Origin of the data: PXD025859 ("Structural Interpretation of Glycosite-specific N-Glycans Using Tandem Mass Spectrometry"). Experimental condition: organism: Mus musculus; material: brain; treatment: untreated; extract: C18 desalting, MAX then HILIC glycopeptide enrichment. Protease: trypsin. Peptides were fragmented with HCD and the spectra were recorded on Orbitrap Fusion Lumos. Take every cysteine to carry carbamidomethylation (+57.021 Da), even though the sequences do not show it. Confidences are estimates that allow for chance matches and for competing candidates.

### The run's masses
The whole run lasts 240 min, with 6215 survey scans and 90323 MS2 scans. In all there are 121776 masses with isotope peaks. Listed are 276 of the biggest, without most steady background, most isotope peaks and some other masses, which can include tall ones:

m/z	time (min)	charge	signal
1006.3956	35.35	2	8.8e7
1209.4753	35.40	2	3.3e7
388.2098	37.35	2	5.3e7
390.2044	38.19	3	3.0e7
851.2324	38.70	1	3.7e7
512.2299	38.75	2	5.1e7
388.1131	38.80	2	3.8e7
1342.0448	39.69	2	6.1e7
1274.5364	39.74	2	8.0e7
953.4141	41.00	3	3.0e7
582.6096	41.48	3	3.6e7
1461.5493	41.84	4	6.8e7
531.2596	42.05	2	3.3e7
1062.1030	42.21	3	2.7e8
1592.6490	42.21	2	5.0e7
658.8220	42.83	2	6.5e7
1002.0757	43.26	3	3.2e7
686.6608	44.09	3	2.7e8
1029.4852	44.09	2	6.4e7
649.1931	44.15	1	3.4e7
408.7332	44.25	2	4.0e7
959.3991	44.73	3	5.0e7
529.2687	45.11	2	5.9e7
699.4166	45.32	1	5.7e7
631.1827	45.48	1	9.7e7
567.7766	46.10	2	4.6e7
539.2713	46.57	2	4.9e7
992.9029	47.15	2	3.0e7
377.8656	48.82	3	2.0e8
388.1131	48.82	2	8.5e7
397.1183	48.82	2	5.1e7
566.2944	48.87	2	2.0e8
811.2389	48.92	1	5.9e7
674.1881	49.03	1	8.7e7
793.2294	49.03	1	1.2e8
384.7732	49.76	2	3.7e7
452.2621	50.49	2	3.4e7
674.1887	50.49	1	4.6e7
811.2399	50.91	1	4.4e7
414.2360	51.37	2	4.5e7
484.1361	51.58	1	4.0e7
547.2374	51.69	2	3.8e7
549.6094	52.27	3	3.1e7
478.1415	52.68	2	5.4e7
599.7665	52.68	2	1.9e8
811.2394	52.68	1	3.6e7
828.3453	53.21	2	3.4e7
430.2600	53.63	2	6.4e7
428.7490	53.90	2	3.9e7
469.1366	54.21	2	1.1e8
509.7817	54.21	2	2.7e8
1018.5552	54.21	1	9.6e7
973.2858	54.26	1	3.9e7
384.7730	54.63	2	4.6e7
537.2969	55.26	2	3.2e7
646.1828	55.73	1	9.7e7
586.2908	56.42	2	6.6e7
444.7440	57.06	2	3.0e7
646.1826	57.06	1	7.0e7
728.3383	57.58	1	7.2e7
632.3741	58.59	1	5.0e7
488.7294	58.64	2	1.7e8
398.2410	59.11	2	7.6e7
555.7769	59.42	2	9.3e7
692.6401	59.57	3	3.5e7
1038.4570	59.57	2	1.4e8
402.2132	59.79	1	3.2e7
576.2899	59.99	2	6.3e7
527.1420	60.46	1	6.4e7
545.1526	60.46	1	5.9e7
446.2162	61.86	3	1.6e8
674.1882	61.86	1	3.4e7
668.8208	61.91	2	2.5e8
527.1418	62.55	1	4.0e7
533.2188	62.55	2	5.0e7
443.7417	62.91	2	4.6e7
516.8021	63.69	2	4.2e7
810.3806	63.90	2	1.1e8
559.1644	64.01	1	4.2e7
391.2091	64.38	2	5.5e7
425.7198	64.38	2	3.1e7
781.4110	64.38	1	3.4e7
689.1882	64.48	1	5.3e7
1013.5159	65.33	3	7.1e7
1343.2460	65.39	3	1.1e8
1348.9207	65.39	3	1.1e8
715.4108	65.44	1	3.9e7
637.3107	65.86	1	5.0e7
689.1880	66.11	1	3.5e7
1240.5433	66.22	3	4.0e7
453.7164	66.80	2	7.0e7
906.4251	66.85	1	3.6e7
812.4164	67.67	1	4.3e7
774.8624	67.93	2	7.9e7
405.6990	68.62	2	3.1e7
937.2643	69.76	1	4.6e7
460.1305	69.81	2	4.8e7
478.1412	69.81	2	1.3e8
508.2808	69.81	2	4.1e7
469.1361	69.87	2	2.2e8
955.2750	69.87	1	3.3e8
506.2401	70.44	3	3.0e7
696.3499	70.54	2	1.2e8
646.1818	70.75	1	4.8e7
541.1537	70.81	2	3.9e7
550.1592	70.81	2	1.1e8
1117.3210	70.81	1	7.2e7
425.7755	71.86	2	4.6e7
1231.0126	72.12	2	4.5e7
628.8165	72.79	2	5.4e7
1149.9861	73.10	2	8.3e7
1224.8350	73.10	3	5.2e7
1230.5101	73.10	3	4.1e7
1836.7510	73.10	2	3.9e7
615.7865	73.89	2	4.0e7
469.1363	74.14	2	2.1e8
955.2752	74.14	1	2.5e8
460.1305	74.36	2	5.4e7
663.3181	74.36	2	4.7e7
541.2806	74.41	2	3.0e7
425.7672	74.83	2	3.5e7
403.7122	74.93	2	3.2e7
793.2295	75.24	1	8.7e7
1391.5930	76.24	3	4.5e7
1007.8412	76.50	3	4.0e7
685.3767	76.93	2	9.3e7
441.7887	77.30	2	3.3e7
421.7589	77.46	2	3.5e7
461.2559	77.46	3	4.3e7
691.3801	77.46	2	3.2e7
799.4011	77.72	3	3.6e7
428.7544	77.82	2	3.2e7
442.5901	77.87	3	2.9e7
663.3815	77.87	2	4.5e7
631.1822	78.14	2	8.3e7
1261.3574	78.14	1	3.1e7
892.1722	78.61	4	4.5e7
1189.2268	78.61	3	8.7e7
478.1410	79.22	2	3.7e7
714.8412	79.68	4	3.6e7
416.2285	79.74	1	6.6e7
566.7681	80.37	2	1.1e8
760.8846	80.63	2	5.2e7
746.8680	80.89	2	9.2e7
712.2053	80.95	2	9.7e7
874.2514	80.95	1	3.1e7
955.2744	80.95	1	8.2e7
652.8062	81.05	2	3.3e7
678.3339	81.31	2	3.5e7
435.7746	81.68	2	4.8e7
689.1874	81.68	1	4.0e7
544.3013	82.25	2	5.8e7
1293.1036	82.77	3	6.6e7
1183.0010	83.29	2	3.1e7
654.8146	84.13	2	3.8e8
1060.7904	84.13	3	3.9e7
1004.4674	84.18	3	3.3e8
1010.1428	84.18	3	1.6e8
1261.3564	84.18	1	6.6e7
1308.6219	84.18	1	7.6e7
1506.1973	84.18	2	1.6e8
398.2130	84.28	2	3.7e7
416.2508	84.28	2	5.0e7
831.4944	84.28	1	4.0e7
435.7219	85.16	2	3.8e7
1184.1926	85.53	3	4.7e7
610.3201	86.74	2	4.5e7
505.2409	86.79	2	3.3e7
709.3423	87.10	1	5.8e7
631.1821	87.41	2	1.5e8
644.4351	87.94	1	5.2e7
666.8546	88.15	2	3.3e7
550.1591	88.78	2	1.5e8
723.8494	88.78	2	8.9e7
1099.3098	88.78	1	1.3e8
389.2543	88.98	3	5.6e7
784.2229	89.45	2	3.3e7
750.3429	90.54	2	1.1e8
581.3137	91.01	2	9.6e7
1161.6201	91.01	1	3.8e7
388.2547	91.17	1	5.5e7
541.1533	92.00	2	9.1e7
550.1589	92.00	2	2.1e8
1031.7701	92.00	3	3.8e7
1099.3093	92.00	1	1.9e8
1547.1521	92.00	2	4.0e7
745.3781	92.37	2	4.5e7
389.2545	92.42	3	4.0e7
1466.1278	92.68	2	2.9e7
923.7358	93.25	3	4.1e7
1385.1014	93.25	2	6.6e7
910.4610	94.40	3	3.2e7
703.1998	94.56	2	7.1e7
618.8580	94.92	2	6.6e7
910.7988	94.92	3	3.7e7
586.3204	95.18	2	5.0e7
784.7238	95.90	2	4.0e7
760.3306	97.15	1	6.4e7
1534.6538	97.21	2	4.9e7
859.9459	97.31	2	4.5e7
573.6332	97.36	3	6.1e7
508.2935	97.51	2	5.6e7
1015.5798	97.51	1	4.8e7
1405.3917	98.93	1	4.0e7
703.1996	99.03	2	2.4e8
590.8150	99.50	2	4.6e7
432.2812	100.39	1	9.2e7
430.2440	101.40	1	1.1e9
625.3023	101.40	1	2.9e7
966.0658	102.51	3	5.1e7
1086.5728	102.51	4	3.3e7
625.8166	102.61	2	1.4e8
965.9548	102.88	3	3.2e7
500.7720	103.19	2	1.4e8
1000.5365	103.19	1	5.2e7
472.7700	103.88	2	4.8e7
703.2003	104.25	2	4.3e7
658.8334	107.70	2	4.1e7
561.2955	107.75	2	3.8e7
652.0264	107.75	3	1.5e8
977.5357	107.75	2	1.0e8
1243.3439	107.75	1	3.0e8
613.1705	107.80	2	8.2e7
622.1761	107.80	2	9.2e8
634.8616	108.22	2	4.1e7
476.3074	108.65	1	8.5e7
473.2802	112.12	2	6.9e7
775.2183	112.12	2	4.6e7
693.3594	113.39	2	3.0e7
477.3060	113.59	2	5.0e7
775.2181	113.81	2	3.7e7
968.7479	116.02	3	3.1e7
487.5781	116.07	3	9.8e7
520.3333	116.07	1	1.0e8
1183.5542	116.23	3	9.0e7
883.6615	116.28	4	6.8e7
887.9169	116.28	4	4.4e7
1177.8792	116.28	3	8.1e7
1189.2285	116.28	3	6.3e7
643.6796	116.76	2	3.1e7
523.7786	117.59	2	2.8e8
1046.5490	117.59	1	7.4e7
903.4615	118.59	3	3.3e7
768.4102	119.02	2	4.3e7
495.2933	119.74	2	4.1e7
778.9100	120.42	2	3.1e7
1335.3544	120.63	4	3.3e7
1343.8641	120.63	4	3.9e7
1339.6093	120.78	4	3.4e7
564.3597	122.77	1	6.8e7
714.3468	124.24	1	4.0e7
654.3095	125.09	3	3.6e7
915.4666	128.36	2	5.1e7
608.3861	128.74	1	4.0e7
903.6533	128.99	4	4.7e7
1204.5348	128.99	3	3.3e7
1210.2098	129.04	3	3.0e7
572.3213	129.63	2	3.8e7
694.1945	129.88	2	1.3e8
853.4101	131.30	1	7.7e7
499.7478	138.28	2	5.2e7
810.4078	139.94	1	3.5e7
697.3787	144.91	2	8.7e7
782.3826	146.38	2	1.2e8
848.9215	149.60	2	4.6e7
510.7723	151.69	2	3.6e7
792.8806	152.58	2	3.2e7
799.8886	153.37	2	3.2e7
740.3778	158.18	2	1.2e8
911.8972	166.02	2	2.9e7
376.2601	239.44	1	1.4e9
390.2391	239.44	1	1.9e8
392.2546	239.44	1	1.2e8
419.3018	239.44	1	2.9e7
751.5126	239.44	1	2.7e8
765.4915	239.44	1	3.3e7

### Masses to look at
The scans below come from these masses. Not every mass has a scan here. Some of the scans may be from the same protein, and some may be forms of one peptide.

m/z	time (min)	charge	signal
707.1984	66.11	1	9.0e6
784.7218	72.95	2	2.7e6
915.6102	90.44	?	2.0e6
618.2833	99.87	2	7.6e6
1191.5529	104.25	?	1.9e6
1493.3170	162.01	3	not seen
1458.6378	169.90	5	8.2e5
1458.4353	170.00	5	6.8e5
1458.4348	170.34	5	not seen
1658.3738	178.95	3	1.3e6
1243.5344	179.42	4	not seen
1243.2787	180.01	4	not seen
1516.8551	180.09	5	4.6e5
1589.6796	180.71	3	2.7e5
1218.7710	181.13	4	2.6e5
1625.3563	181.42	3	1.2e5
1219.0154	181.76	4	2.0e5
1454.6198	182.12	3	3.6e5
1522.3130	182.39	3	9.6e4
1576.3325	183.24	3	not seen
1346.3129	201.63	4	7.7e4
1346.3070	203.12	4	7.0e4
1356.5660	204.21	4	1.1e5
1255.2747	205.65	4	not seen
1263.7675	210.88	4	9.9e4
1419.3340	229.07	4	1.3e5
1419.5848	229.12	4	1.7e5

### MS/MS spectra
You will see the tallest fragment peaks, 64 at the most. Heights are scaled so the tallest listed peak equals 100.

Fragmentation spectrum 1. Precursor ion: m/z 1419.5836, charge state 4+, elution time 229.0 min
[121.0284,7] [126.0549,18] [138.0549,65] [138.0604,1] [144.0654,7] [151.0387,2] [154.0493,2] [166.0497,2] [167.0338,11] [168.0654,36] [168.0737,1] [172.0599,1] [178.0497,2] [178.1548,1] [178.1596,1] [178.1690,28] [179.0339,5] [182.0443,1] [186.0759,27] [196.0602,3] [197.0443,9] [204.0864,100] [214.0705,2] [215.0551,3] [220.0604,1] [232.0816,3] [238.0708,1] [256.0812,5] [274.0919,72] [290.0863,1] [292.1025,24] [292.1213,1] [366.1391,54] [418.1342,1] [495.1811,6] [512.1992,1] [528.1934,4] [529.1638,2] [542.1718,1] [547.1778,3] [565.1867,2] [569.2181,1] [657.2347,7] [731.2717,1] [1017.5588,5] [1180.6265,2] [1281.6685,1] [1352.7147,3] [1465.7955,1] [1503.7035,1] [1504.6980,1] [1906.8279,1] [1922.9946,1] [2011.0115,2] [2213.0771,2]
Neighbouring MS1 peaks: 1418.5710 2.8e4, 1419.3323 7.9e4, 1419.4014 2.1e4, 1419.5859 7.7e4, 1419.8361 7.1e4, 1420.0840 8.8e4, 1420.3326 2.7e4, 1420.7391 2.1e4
Annotated peaks: -
ID: unknown

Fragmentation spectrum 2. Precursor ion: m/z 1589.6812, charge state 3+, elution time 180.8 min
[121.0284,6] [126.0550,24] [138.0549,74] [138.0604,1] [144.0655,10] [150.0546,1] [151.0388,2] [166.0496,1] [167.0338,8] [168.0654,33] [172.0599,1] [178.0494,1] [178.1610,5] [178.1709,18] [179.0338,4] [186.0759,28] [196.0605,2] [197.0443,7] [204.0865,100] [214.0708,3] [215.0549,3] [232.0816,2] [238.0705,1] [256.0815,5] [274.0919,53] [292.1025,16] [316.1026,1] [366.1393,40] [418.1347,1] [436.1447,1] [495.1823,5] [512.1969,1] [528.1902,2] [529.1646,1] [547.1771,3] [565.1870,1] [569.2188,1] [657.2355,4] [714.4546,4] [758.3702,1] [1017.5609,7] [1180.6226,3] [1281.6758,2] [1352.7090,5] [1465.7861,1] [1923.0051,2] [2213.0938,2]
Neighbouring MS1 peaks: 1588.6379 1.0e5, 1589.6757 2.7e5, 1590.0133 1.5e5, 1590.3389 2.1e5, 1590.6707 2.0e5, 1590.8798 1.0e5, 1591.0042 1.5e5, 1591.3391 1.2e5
Annotated peaks: -
ID: unknown

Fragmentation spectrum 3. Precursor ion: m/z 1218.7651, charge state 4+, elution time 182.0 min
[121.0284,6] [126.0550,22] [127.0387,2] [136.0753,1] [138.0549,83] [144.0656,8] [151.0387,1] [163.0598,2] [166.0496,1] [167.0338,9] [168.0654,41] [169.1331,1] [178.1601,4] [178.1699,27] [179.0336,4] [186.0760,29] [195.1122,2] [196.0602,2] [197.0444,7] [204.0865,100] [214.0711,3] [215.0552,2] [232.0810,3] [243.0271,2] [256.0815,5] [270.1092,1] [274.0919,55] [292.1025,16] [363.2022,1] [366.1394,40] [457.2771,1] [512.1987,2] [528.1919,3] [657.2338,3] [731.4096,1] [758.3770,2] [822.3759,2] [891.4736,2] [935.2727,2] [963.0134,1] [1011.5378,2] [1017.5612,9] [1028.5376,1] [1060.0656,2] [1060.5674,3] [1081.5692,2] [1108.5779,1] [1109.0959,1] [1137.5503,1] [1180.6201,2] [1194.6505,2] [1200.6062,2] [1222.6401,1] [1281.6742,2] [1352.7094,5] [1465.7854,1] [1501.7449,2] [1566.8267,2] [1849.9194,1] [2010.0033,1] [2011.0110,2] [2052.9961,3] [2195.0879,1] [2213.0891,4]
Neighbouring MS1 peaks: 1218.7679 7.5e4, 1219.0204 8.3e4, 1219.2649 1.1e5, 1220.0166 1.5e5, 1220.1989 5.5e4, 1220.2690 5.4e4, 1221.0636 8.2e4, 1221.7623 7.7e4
Annotated peaks:
* 1017.56 = y9
* 1180.62 = y10
* 1281.67 = y11
* 1352.71 = y12
* 1465.79 = y13
* 1566.83 = y14
* 138.05 = HexNAc fragment
* 144.07 = HexNAc fragment
* 168.07 = HexNAc-2H2O
* 186.08 = HexNAc-H2O
* 204.09 = HexNAc
* 274.09 = NeuAc-H2O
* 292.10 = NeuAc
* 366.14 = HexHexNAc
* 512.20 = HexHexNAcFuc
* 528.19 = Hex2HexNAc
* 657.23 = HexHexNAcNeuAc
* 2010.00 = Y0
* 2213.09 = Y1
* 136.08 = imm Y
* 2011.01 = Y0 M+1
ID: EENATIATYPEFGVLDLK carrying about 2862 Da of N-glycan of unsettled composition
Match confidence: strong, 90%
Protein: Sodium/potassium-transporting ATPase subunit beta-3 (Atp1b3, P97370)

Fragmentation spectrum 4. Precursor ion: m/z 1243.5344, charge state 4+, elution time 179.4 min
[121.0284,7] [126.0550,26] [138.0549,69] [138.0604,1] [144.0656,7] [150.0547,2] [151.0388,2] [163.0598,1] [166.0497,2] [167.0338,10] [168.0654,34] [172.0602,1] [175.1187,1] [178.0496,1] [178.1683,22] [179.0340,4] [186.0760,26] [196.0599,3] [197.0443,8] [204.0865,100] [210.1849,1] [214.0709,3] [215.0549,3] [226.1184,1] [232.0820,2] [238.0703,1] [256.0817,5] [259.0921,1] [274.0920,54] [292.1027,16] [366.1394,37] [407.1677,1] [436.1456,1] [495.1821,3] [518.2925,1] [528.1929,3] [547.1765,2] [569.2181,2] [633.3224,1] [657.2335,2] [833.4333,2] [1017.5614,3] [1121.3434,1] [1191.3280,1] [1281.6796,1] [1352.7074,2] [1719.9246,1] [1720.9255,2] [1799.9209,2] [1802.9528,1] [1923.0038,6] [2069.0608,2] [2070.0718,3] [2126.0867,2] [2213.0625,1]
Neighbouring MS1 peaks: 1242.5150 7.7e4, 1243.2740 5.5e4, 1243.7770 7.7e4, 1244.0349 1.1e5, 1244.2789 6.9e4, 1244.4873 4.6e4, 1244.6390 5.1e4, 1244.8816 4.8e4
Annotated peaks: -
ID: no confident match

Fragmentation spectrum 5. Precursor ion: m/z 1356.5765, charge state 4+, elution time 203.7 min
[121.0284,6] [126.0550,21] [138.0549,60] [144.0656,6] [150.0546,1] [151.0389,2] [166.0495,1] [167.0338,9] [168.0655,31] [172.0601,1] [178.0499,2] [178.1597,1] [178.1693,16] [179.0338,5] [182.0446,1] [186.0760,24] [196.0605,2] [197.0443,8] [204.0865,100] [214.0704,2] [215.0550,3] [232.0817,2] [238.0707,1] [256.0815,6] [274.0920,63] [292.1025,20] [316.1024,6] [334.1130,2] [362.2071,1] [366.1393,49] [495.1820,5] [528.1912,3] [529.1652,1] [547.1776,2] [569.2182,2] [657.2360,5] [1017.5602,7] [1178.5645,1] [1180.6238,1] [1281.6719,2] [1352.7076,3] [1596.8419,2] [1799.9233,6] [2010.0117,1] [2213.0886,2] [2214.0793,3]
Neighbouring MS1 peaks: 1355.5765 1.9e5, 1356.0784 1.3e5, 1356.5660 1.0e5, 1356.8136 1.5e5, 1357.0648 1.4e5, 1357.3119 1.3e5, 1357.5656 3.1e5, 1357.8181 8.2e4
Annotated peaks:
* 1017.56 = y9
* 1180.62 = y10
* 1281.67 = y11
* 1352.71 = y12
* 138.05 = HexNAc fragment
* 144.07 = HexNAc fragment
* 168.07 = HexNAc-2H2O
* 186.08 = HexNAc-H2O
* 204.09 = HexNAc
* 274.09 = NeuAc-H2O
* 292.10 = NeuAc
* 366.14 = HexHexNAc
* 528.19 = Hex2HexNAc
* 657.24 = HexHexNAcNeuAc
* 2010.01 = Y0
* 2213.09 = Y1
* 2214.08 = Y1 M+1
ID: EENATIATYPEFGVLDLK carrying about 3413 Da of N-glycan of unsettled composition
Match confidence: strong, 90%
Protein: Sodium/potassium-transporting ATPase subunit beta-3 (Atp1b3, P97370)

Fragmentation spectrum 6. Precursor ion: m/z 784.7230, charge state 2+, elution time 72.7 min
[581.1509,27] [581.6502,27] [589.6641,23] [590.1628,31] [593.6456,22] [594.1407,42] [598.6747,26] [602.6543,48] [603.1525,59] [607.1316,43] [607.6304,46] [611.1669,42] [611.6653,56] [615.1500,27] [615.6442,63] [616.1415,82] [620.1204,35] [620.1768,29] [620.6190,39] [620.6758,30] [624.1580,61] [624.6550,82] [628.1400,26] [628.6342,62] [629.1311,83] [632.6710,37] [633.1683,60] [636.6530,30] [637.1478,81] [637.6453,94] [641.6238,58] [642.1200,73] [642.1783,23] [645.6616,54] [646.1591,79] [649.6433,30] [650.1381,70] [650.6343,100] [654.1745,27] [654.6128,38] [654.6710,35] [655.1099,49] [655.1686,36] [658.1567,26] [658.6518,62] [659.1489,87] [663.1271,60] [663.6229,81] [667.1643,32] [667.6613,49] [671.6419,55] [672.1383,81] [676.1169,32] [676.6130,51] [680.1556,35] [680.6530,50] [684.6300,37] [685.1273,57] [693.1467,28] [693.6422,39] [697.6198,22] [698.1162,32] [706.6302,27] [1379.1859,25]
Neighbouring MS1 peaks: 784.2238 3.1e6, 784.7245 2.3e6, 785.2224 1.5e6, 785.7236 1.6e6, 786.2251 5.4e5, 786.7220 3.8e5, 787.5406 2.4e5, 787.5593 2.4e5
Annotated peaks: -
ID: no reliable match

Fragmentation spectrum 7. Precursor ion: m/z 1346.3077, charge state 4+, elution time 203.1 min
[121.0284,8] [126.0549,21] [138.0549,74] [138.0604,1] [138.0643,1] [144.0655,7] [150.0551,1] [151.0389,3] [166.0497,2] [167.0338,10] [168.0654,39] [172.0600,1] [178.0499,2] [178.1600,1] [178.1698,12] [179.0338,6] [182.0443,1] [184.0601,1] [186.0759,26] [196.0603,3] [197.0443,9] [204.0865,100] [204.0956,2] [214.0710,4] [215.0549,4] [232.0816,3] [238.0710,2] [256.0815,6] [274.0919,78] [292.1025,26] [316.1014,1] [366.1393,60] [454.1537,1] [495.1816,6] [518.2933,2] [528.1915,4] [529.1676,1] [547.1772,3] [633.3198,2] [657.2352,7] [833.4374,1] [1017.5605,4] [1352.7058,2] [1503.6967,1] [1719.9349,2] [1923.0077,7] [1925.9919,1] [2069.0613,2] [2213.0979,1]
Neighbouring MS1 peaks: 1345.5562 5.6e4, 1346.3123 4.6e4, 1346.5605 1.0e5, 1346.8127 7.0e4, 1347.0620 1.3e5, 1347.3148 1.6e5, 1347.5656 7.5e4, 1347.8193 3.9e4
Annotated peaks: -
ID: unassigned

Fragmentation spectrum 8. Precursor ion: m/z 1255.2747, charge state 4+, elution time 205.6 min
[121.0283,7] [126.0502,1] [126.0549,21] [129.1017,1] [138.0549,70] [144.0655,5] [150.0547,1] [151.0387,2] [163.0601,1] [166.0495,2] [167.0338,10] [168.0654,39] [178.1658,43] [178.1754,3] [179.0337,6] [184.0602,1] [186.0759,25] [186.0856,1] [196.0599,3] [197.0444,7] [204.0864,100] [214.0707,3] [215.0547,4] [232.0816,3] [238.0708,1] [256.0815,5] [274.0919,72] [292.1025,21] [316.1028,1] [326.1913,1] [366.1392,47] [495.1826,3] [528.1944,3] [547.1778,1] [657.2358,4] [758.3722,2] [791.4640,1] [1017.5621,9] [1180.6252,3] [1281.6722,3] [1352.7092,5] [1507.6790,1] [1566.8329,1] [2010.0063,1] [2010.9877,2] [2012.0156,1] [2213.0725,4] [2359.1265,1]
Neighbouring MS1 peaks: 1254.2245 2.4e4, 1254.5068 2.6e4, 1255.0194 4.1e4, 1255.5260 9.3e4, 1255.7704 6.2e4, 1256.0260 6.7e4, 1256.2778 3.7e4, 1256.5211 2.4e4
Annotated peaks:
* 791.46 = y7
* 1017.56 = y9
* 1180.63 = y10
* 1281.67 = y11
* 1352.71 = y12
* 1566.83 = y14
* 129.10 = y1-H2O
* 138.05 = HexNAc fragment
* 144.07 = HexNAc fragment
* 168.07 = HexNAc-2H2O
* 186.08 = HexNAc-H2O
* 204.09 = HexNAc
* 274.09 = NeuAc-H2O
* 292.10 = NeuAc
* 366.14 = HexHexNAc
* 528.19 = Hex2HexNAc
* 657.24 = HexHexNAcNeuAc
* 2010.01 = Y0
* 2213.07 = Y1
* 2359.13 = Y1+Fuc
* 186.09 = int. NA
ID: EEN(HexNAc5Hex6Fuc1NeuAc3)ATIATYPEFGVLDLK selected as M+1
Match confidence: strong, 90%
Protein: Sodium/potassium-transporting ATPase subunit beta-3 (Atp1b3, P97370)

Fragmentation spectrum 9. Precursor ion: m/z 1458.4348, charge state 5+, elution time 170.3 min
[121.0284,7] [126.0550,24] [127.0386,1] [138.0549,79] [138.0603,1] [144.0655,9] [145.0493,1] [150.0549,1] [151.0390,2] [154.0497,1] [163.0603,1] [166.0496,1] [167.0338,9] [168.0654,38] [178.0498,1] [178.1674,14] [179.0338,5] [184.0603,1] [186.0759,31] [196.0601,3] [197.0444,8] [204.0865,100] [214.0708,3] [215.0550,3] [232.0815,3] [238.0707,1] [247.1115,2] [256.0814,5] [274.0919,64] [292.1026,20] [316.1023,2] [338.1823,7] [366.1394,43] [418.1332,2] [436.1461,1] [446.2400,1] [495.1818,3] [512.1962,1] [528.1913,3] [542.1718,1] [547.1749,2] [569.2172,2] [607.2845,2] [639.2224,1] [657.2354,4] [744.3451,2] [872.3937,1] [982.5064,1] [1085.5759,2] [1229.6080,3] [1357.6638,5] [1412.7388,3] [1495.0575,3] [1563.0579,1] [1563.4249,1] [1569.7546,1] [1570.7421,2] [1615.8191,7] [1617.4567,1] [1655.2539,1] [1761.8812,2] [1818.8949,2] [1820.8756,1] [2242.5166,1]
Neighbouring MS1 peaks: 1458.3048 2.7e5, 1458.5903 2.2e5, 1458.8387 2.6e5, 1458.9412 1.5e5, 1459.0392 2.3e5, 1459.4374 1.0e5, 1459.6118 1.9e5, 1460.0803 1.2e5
Annotated peaks: -
ID: none found

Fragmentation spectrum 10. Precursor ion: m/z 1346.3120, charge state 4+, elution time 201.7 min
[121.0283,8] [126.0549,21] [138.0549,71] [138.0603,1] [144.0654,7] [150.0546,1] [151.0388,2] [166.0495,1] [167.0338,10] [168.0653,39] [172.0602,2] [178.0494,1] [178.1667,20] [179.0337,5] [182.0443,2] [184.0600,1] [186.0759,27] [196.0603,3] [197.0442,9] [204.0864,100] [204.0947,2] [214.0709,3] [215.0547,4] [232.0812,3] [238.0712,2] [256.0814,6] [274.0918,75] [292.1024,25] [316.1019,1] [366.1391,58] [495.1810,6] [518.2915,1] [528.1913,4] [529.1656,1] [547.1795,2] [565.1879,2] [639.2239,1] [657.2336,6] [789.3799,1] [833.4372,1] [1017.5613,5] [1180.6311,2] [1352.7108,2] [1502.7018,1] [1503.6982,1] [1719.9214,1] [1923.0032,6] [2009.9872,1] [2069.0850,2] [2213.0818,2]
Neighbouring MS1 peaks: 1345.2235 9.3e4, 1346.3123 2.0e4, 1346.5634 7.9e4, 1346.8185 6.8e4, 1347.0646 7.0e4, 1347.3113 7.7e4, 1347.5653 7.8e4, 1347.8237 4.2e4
Annotated peaks: -
ID: unassigned

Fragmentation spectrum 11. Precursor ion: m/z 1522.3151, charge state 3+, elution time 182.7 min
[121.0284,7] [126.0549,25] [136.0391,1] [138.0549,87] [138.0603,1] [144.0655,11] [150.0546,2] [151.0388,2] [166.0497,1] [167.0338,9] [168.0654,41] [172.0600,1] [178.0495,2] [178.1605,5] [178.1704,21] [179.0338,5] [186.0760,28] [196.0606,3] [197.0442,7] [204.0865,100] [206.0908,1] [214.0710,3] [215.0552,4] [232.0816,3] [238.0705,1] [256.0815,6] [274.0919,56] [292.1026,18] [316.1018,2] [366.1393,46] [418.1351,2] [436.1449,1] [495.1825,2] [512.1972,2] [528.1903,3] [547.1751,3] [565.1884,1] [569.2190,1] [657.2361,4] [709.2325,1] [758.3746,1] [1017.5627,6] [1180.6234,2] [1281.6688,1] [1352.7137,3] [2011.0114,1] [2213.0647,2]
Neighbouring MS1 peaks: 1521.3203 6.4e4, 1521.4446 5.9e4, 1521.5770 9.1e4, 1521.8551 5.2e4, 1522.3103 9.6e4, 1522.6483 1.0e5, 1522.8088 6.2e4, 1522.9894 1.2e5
Annotated peaks: -
ID: none found

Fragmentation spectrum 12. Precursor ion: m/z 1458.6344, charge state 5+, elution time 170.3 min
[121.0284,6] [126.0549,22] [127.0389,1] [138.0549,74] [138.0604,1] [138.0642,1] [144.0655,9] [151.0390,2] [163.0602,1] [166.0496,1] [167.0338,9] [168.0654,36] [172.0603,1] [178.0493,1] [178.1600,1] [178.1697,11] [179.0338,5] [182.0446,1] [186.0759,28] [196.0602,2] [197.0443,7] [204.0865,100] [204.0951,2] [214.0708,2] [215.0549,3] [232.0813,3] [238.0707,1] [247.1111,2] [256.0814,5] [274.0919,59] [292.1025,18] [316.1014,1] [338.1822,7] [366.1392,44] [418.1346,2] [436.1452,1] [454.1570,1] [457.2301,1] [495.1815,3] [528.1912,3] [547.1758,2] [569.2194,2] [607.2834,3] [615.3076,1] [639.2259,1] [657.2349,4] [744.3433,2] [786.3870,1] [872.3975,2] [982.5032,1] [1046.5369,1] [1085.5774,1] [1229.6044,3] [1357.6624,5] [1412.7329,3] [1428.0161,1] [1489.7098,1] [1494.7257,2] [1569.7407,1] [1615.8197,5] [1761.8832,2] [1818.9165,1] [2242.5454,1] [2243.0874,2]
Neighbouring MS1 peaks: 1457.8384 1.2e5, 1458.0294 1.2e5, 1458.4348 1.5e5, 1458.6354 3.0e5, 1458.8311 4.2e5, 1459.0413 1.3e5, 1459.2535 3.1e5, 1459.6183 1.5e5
Annotated peaks: -
ID: no peptide assigned

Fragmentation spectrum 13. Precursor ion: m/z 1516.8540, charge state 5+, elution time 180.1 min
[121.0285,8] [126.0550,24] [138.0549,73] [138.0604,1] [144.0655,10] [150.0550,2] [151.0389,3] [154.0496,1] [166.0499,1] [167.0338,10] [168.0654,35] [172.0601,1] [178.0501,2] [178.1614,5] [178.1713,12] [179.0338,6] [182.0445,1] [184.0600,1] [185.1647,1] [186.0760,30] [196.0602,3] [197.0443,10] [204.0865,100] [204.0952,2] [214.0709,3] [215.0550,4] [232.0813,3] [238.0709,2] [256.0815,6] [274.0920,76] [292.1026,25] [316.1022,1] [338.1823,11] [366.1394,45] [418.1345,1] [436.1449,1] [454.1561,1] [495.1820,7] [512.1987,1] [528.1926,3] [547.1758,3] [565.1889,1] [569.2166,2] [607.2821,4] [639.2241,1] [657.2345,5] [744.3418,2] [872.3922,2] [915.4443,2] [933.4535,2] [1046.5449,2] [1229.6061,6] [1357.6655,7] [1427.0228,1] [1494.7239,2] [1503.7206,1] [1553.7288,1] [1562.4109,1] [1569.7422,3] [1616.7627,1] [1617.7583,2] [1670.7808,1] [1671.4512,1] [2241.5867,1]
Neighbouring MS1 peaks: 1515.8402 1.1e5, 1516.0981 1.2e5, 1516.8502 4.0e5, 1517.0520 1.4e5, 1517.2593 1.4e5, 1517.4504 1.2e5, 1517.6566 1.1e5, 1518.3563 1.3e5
Annotated peaks:
* 338.18 = y2
* 607.28 = y5
* 744.34 = y6
* 872.39 = y7
* 1229.61 = y10
* 1357.67 = y12
* 1569.74 = y14
* 933.45 = b8
* 1046.54 = b9
* 915.44 = b8-H2O
* 185.16 = a2
* 138.05 = HexNAc fragment
* 144.07 = HexNAc fragment
* 168.07 = HexNAc-2H2O
* 186.08 = HexNAc-H2O
* 204.09 = HexNAc
* 274.09 = NeuAc-H2O
* 292.10 = NeuAc
* 366.14 = HexHexNAc
* 512.20 = HexHexNAcFuc
* 528.19 = Hex2HexNAc
* 657.23 = HexHexNAcNeuAc
* 1427.02 = Y0³⁺
* 1494.72 = Y1³⁺
* 1562.41 = Y2³⁺
* 2241.59 = Y1²⁺
ID: LVEDLESFLKPYSVEEQKNLTSCPDGAPFIQHGPDYR, glycosylated (about 3301 Da of glycan, composition uncertain)
Match confidence: strong, 90%
Protein: Sodium/potassium-transporting ATPase subunit beta-3 (Atp1b3, P97370)

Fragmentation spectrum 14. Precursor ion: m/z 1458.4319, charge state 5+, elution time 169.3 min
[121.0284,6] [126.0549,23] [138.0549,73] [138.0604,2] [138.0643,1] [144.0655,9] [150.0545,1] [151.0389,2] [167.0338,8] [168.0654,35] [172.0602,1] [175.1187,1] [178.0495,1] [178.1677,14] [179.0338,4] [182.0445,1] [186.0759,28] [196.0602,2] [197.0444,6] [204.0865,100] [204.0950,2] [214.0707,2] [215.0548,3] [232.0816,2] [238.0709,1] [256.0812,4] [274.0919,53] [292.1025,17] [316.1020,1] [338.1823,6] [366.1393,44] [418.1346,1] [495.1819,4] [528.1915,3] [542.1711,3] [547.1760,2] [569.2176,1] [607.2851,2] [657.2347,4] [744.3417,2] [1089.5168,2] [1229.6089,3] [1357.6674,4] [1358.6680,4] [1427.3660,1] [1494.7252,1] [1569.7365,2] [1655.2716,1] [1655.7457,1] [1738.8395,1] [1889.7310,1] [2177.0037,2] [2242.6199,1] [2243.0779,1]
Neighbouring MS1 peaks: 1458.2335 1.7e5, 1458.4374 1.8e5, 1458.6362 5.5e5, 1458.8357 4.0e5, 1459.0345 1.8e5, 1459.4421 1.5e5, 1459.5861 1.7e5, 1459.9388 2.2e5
Annotated peaks: -
ID: no peptide assigned

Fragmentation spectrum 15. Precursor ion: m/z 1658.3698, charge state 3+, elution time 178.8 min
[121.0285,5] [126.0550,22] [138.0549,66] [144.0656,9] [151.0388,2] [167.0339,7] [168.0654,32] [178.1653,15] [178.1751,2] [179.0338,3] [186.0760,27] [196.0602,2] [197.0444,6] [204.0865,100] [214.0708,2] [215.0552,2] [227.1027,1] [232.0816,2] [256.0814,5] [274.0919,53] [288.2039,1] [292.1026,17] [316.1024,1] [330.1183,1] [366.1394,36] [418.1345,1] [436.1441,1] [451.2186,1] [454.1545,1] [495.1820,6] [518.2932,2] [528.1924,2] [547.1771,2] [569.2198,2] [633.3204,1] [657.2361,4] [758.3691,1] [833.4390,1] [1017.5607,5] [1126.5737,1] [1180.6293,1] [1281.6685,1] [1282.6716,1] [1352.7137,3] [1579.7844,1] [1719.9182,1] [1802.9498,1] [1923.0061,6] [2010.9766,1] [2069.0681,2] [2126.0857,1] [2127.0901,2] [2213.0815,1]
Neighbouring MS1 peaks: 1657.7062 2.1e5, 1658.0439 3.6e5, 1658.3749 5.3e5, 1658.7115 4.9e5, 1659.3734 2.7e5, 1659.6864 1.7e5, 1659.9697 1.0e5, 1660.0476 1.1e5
Annotated peaks: -
ID: no confident match

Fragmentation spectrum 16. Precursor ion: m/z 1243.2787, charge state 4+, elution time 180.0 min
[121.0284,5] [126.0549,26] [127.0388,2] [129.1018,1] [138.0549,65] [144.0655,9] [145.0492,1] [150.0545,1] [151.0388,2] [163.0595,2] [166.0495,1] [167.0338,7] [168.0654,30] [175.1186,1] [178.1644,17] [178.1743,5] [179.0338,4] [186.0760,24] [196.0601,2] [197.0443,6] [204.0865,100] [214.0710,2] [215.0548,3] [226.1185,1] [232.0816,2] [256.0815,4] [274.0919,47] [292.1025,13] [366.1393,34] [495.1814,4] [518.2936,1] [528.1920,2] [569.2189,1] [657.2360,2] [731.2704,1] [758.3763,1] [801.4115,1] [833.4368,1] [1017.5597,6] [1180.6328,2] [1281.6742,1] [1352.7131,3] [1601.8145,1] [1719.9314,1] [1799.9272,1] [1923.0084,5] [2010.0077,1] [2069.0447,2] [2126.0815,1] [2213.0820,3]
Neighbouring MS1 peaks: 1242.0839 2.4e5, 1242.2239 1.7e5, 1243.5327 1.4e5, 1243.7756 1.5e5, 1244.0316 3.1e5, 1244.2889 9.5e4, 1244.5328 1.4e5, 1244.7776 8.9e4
Annotated peaks:
* 1017.56 = y9
* 1180.63 = y10
* 1281.67 = y11
* 1352.71 = y12
* 129.10 = y1-H2O
* 138.05 = HexNAc fragment
* 144.07 = HexNAc fragment
* 168.07 = HexNAc-2H2O
* 186.08 = HexNAc-H2O
* 204.09 = HexNAc
* 274.09 = NeuAc-H2O
* 292.10 = NeuAc
* 366.14 = HexHexNAc
* 528.19 = Hex2HexNAc
* 657.24 = HexHexNAcNeuAc
* 2010.01 = Y0
* 2213.08 = Y1
ID: EENATIATYPEFGVLDLK, glycosylated (about 2960 Da of glycan, composition uncertain)
Match confidence: strong, 90%
Protein: Sodium/potassium-transporting ATPase subunit beta-3 (Atp1b3, P97370)

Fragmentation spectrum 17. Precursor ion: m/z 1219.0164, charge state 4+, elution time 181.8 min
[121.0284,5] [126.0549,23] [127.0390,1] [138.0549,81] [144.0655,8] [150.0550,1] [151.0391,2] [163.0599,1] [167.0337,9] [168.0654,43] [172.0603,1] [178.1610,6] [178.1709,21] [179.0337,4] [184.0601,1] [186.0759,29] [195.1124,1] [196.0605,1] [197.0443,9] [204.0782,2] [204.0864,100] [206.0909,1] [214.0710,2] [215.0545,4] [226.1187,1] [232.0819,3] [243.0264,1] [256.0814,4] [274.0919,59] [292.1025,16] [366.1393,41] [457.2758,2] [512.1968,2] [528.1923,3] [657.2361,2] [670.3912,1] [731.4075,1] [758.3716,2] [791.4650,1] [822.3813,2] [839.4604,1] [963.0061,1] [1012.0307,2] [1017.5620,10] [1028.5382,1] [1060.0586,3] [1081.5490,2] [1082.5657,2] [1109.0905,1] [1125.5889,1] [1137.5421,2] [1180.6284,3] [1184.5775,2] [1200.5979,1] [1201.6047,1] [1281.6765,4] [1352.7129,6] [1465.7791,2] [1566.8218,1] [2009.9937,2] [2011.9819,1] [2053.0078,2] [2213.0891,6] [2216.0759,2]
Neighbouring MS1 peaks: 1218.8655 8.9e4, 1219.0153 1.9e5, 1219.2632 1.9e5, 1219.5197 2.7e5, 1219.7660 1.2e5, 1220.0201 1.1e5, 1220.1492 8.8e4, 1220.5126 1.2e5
Annotated peaks:
* 791.47 = y7
* 1017.56 = y9
* 1180.63 = y10
* 1281.68 = y11
* 1352.71 = y12
* 1465.78 = y13
* 1566.82 = y14
* 138.05 = HexNAc fragment
* 144.07 = HexNAc fragment
* 168.07 = HexNAc-2H2O
* 186.08 = HexNAc-H2O
* 204.09 = HexNAc
* 274.09 = NeuAc-H2O
* 292.10 = NeuAc
* 366.14 = HexHexNAc
* 512.20 = HexHexNAcFuc
* 528.19 = Hex2HexNAc
* 657.24 = HexHexNAcNeuAc
* 2009.99 = Y0
* 2213.09 = Y1
ID: EENATIATYPEFGVLDLK with an N-glycan of about 2862 Da, composition not settled, taking the precursor as the M+1 isotope peak
Match confidence: strong, 90%
Protein: Sodium/potassium-transporting ATPase subunit beta-3 (Atp1b3, P97370)

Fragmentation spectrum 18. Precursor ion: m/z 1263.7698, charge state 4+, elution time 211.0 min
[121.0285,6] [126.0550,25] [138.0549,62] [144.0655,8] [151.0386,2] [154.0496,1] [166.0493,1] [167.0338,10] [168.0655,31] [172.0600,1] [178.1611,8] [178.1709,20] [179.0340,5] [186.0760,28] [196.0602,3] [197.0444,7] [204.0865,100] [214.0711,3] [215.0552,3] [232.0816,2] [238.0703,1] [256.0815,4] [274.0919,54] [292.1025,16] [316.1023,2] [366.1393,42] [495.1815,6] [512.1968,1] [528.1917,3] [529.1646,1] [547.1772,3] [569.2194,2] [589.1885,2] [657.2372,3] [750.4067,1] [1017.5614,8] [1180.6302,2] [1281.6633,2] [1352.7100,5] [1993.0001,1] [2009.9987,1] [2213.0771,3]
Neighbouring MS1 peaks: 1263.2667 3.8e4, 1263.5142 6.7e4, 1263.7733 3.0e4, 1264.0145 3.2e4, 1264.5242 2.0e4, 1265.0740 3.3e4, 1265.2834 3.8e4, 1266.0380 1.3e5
Annotated peaks:
* 1017.56 = y9
* 1180.63 = y10
* 1281.66 = y11
* 1352.71 = y12
* 138.05 = HexNAc fragment
* 144.07 = HexNAc fragment
* 168.07 = HexNAc-2H2O
* 186.08 = HexNAc-H2O
* 204.09 = HexNAc
* 274.09 = NeuAc-H2O
* 292.10 = NeuAc
* 366.14 = HexHexNAc
* 512.20 = HexHexNAcFuc
* 528.19 = Hex2HexNAc
* 657.24 = HexHexNAcNeuAc
* 2010.00 = Y0
* 2213.08 = Y1
ID: EEN(HexNAc5Hex8Fuc1NeuAc2)ATIATYPEFGVLDLK selected as M+2
Match confidence: strong, 90%
Protein: Sodium/potassium-transporting ATPase subunit beta-3 (Atp1b3, P97370)

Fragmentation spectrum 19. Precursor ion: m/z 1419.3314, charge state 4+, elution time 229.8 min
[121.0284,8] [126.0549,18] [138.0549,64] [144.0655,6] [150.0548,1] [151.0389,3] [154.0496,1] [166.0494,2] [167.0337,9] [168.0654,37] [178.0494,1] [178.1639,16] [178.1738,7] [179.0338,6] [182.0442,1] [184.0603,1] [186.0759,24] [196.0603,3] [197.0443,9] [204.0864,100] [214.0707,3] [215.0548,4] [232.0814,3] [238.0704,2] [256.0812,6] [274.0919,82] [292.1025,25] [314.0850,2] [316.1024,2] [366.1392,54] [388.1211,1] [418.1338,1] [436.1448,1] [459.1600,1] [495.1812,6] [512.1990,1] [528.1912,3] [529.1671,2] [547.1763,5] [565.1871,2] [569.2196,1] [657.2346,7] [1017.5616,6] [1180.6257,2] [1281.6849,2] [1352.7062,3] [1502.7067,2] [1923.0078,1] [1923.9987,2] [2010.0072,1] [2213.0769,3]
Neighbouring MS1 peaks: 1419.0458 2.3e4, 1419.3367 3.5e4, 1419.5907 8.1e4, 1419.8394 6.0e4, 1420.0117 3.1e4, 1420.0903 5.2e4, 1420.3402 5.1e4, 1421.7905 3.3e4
Annotated peaks:
* 1017.56 = y9
* 1180.63 = y10
* 1281.68 = y11
* 1352.71 = y12
* 138.05 = HexNAc fragment
* 144.07 = HexNAc fragment
* 168.07 = HexNAc-2H2O
* 186.08 = HexNAc-H2O
* 204.09 = HexNAc
* 274.09 = NeuAc-H2O
* 292.10 = NeuAc
* 366.14 = HexHexNAc
* 512.20 = HexHexNAcFuc
* 528.19 = Hex2HexNAc
* 657.23 = HexHexNAcNeuAc
* 2010.01 = Y0
* 2213.08 = Y1
ID: EEN(HexNAc6Hex7Fuc1NeuAc4)ATIATYPEFGVLDLK selected as M+1
Match confidence: strong, 90%
Protein: Sodium/potassium-transporting ATPase subunit beta-3 (Atp1b3, P97370)

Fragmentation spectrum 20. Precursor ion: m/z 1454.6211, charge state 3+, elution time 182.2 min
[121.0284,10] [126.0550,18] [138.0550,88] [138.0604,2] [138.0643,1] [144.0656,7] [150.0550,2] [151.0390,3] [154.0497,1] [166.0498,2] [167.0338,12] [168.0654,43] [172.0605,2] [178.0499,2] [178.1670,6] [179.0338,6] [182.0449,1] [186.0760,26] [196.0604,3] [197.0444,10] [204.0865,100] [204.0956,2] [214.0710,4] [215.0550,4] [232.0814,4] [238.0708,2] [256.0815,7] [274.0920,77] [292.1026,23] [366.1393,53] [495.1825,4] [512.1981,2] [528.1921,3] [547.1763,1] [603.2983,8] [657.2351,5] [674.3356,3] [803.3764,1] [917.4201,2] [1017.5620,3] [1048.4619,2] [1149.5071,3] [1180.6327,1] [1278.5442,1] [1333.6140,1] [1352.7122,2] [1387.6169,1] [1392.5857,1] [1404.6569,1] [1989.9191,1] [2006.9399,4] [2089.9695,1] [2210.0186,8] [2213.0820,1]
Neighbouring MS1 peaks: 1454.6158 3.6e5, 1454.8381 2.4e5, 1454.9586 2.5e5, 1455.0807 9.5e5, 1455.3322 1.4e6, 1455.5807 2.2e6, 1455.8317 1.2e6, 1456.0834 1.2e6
Annotated peaks: -
ID: unknown

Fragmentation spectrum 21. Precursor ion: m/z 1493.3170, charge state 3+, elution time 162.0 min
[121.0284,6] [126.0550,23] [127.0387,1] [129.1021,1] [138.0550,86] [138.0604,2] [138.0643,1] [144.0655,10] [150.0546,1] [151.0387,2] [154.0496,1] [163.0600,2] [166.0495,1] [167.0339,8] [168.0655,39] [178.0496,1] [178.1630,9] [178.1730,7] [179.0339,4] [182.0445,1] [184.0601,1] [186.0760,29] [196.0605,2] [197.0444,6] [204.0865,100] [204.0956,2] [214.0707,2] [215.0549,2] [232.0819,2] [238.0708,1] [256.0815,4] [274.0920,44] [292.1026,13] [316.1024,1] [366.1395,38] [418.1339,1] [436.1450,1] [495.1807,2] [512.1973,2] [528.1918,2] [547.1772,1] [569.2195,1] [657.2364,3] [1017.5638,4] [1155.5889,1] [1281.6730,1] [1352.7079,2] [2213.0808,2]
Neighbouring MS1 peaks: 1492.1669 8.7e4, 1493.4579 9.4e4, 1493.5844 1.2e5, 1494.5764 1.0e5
Annotated peaks: -
ID: no confident match

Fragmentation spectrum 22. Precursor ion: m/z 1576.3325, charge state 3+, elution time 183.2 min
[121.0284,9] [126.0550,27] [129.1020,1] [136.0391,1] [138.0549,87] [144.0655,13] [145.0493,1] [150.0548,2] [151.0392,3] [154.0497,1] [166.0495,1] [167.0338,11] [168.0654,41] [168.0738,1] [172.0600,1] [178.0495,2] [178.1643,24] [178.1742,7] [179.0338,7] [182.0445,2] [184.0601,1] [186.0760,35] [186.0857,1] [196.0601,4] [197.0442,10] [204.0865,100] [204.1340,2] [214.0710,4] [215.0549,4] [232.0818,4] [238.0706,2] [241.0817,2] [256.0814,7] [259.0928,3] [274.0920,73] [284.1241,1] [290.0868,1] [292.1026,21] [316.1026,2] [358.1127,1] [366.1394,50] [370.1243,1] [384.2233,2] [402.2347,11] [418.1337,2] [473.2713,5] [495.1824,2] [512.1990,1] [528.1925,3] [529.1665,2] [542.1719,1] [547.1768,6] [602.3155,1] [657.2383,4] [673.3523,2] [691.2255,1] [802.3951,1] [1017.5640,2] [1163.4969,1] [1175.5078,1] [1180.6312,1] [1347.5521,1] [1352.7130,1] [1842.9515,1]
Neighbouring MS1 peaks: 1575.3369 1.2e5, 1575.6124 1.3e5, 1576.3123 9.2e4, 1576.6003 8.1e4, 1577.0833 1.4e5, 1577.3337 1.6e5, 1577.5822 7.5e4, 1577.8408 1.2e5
Annotated peaks: -
ID: no confident match

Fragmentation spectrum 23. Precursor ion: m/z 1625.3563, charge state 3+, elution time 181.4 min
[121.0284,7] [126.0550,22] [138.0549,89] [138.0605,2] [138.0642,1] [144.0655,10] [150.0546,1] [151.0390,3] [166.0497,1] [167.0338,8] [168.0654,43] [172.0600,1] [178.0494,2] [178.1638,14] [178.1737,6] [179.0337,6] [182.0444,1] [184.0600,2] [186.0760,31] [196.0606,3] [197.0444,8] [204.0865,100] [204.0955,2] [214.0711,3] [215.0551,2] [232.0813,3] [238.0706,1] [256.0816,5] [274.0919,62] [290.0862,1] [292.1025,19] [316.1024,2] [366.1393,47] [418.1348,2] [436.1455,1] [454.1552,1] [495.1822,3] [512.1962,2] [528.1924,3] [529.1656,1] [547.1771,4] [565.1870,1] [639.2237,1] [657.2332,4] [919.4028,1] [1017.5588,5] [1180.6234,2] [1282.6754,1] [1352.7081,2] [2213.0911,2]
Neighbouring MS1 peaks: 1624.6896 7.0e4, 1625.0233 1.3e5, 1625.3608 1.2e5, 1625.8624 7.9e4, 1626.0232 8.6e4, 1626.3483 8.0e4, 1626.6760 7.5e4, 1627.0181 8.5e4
Annotated peaks: -
ID: unknown

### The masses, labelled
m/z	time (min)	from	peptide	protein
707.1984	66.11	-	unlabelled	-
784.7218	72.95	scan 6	unlabelled	-
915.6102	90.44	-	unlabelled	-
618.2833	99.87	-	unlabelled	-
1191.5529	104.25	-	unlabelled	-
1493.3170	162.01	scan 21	unlabelled	-
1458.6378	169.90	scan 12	unlabelled	-
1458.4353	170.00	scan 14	unlabelled	-
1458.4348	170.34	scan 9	unlabelled	-
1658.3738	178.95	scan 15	unlabelled	-
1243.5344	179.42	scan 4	unlabelled	-
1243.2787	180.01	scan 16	EENATIATYPEFGVLDLK carrying about 2960 Da of N-glycan of unsettled composition	Atp1b3
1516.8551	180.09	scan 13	LVEDLESFLKPYSVEEQKNLTSCPDGAPFIQHGPDYR plus an N-glycan near 3301 Da; its composition is open	Atp1b3
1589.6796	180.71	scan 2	unlabelled	-
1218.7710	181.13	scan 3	EENATIATYPEFGVLDLK with an N-glycan of about 2862 Da, composition not settled	Atp1b3
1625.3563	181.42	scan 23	unlabelled	-
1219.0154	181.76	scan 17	EENATIATYPEFGVLDLK plus an N-glycan near 2862 Da; its composition is open, taking the precursor as the M+1 isotope peak	Atp1b3
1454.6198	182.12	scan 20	unlabelled	-
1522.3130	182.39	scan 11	unlabelled	-
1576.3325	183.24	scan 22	unlabelled	-
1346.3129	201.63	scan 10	unlabelled	-
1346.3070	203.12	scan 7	unlabelled	-
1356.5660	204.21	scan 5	EENATIATYPEFGVLDLK, glycosylated (about 3413 Da of glycan, composition uncertain)	Atp1b3
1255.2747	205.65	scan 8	EEN(HexNAc5Hex6Fuc1NeuAc3)ATIATYPEFGVLDLK selected as M+1	Atp1b3
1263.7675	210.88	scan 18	EEN(HexNAc5Hex8Fuc1NeuAc2)ATIATYPEFGVLDLK selected as M+2	Atp1b3
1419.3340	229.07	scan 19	EEN(HexNAc6Hex7Fuc1NeuAc4)ATIATYPEFGVLDLK selected as M+1	Atp1b3
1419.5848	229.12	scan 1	unlabelled	-

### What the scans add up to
- Scans 3, 5, 8, 13, 16, 17, 18 and 19: 2 peptides of Sodium/potassium-transporting ATPase subunit beta-3 (Atp1b3, P97370). These scans cover residues 106-142 and 195-212 of its 278 residues.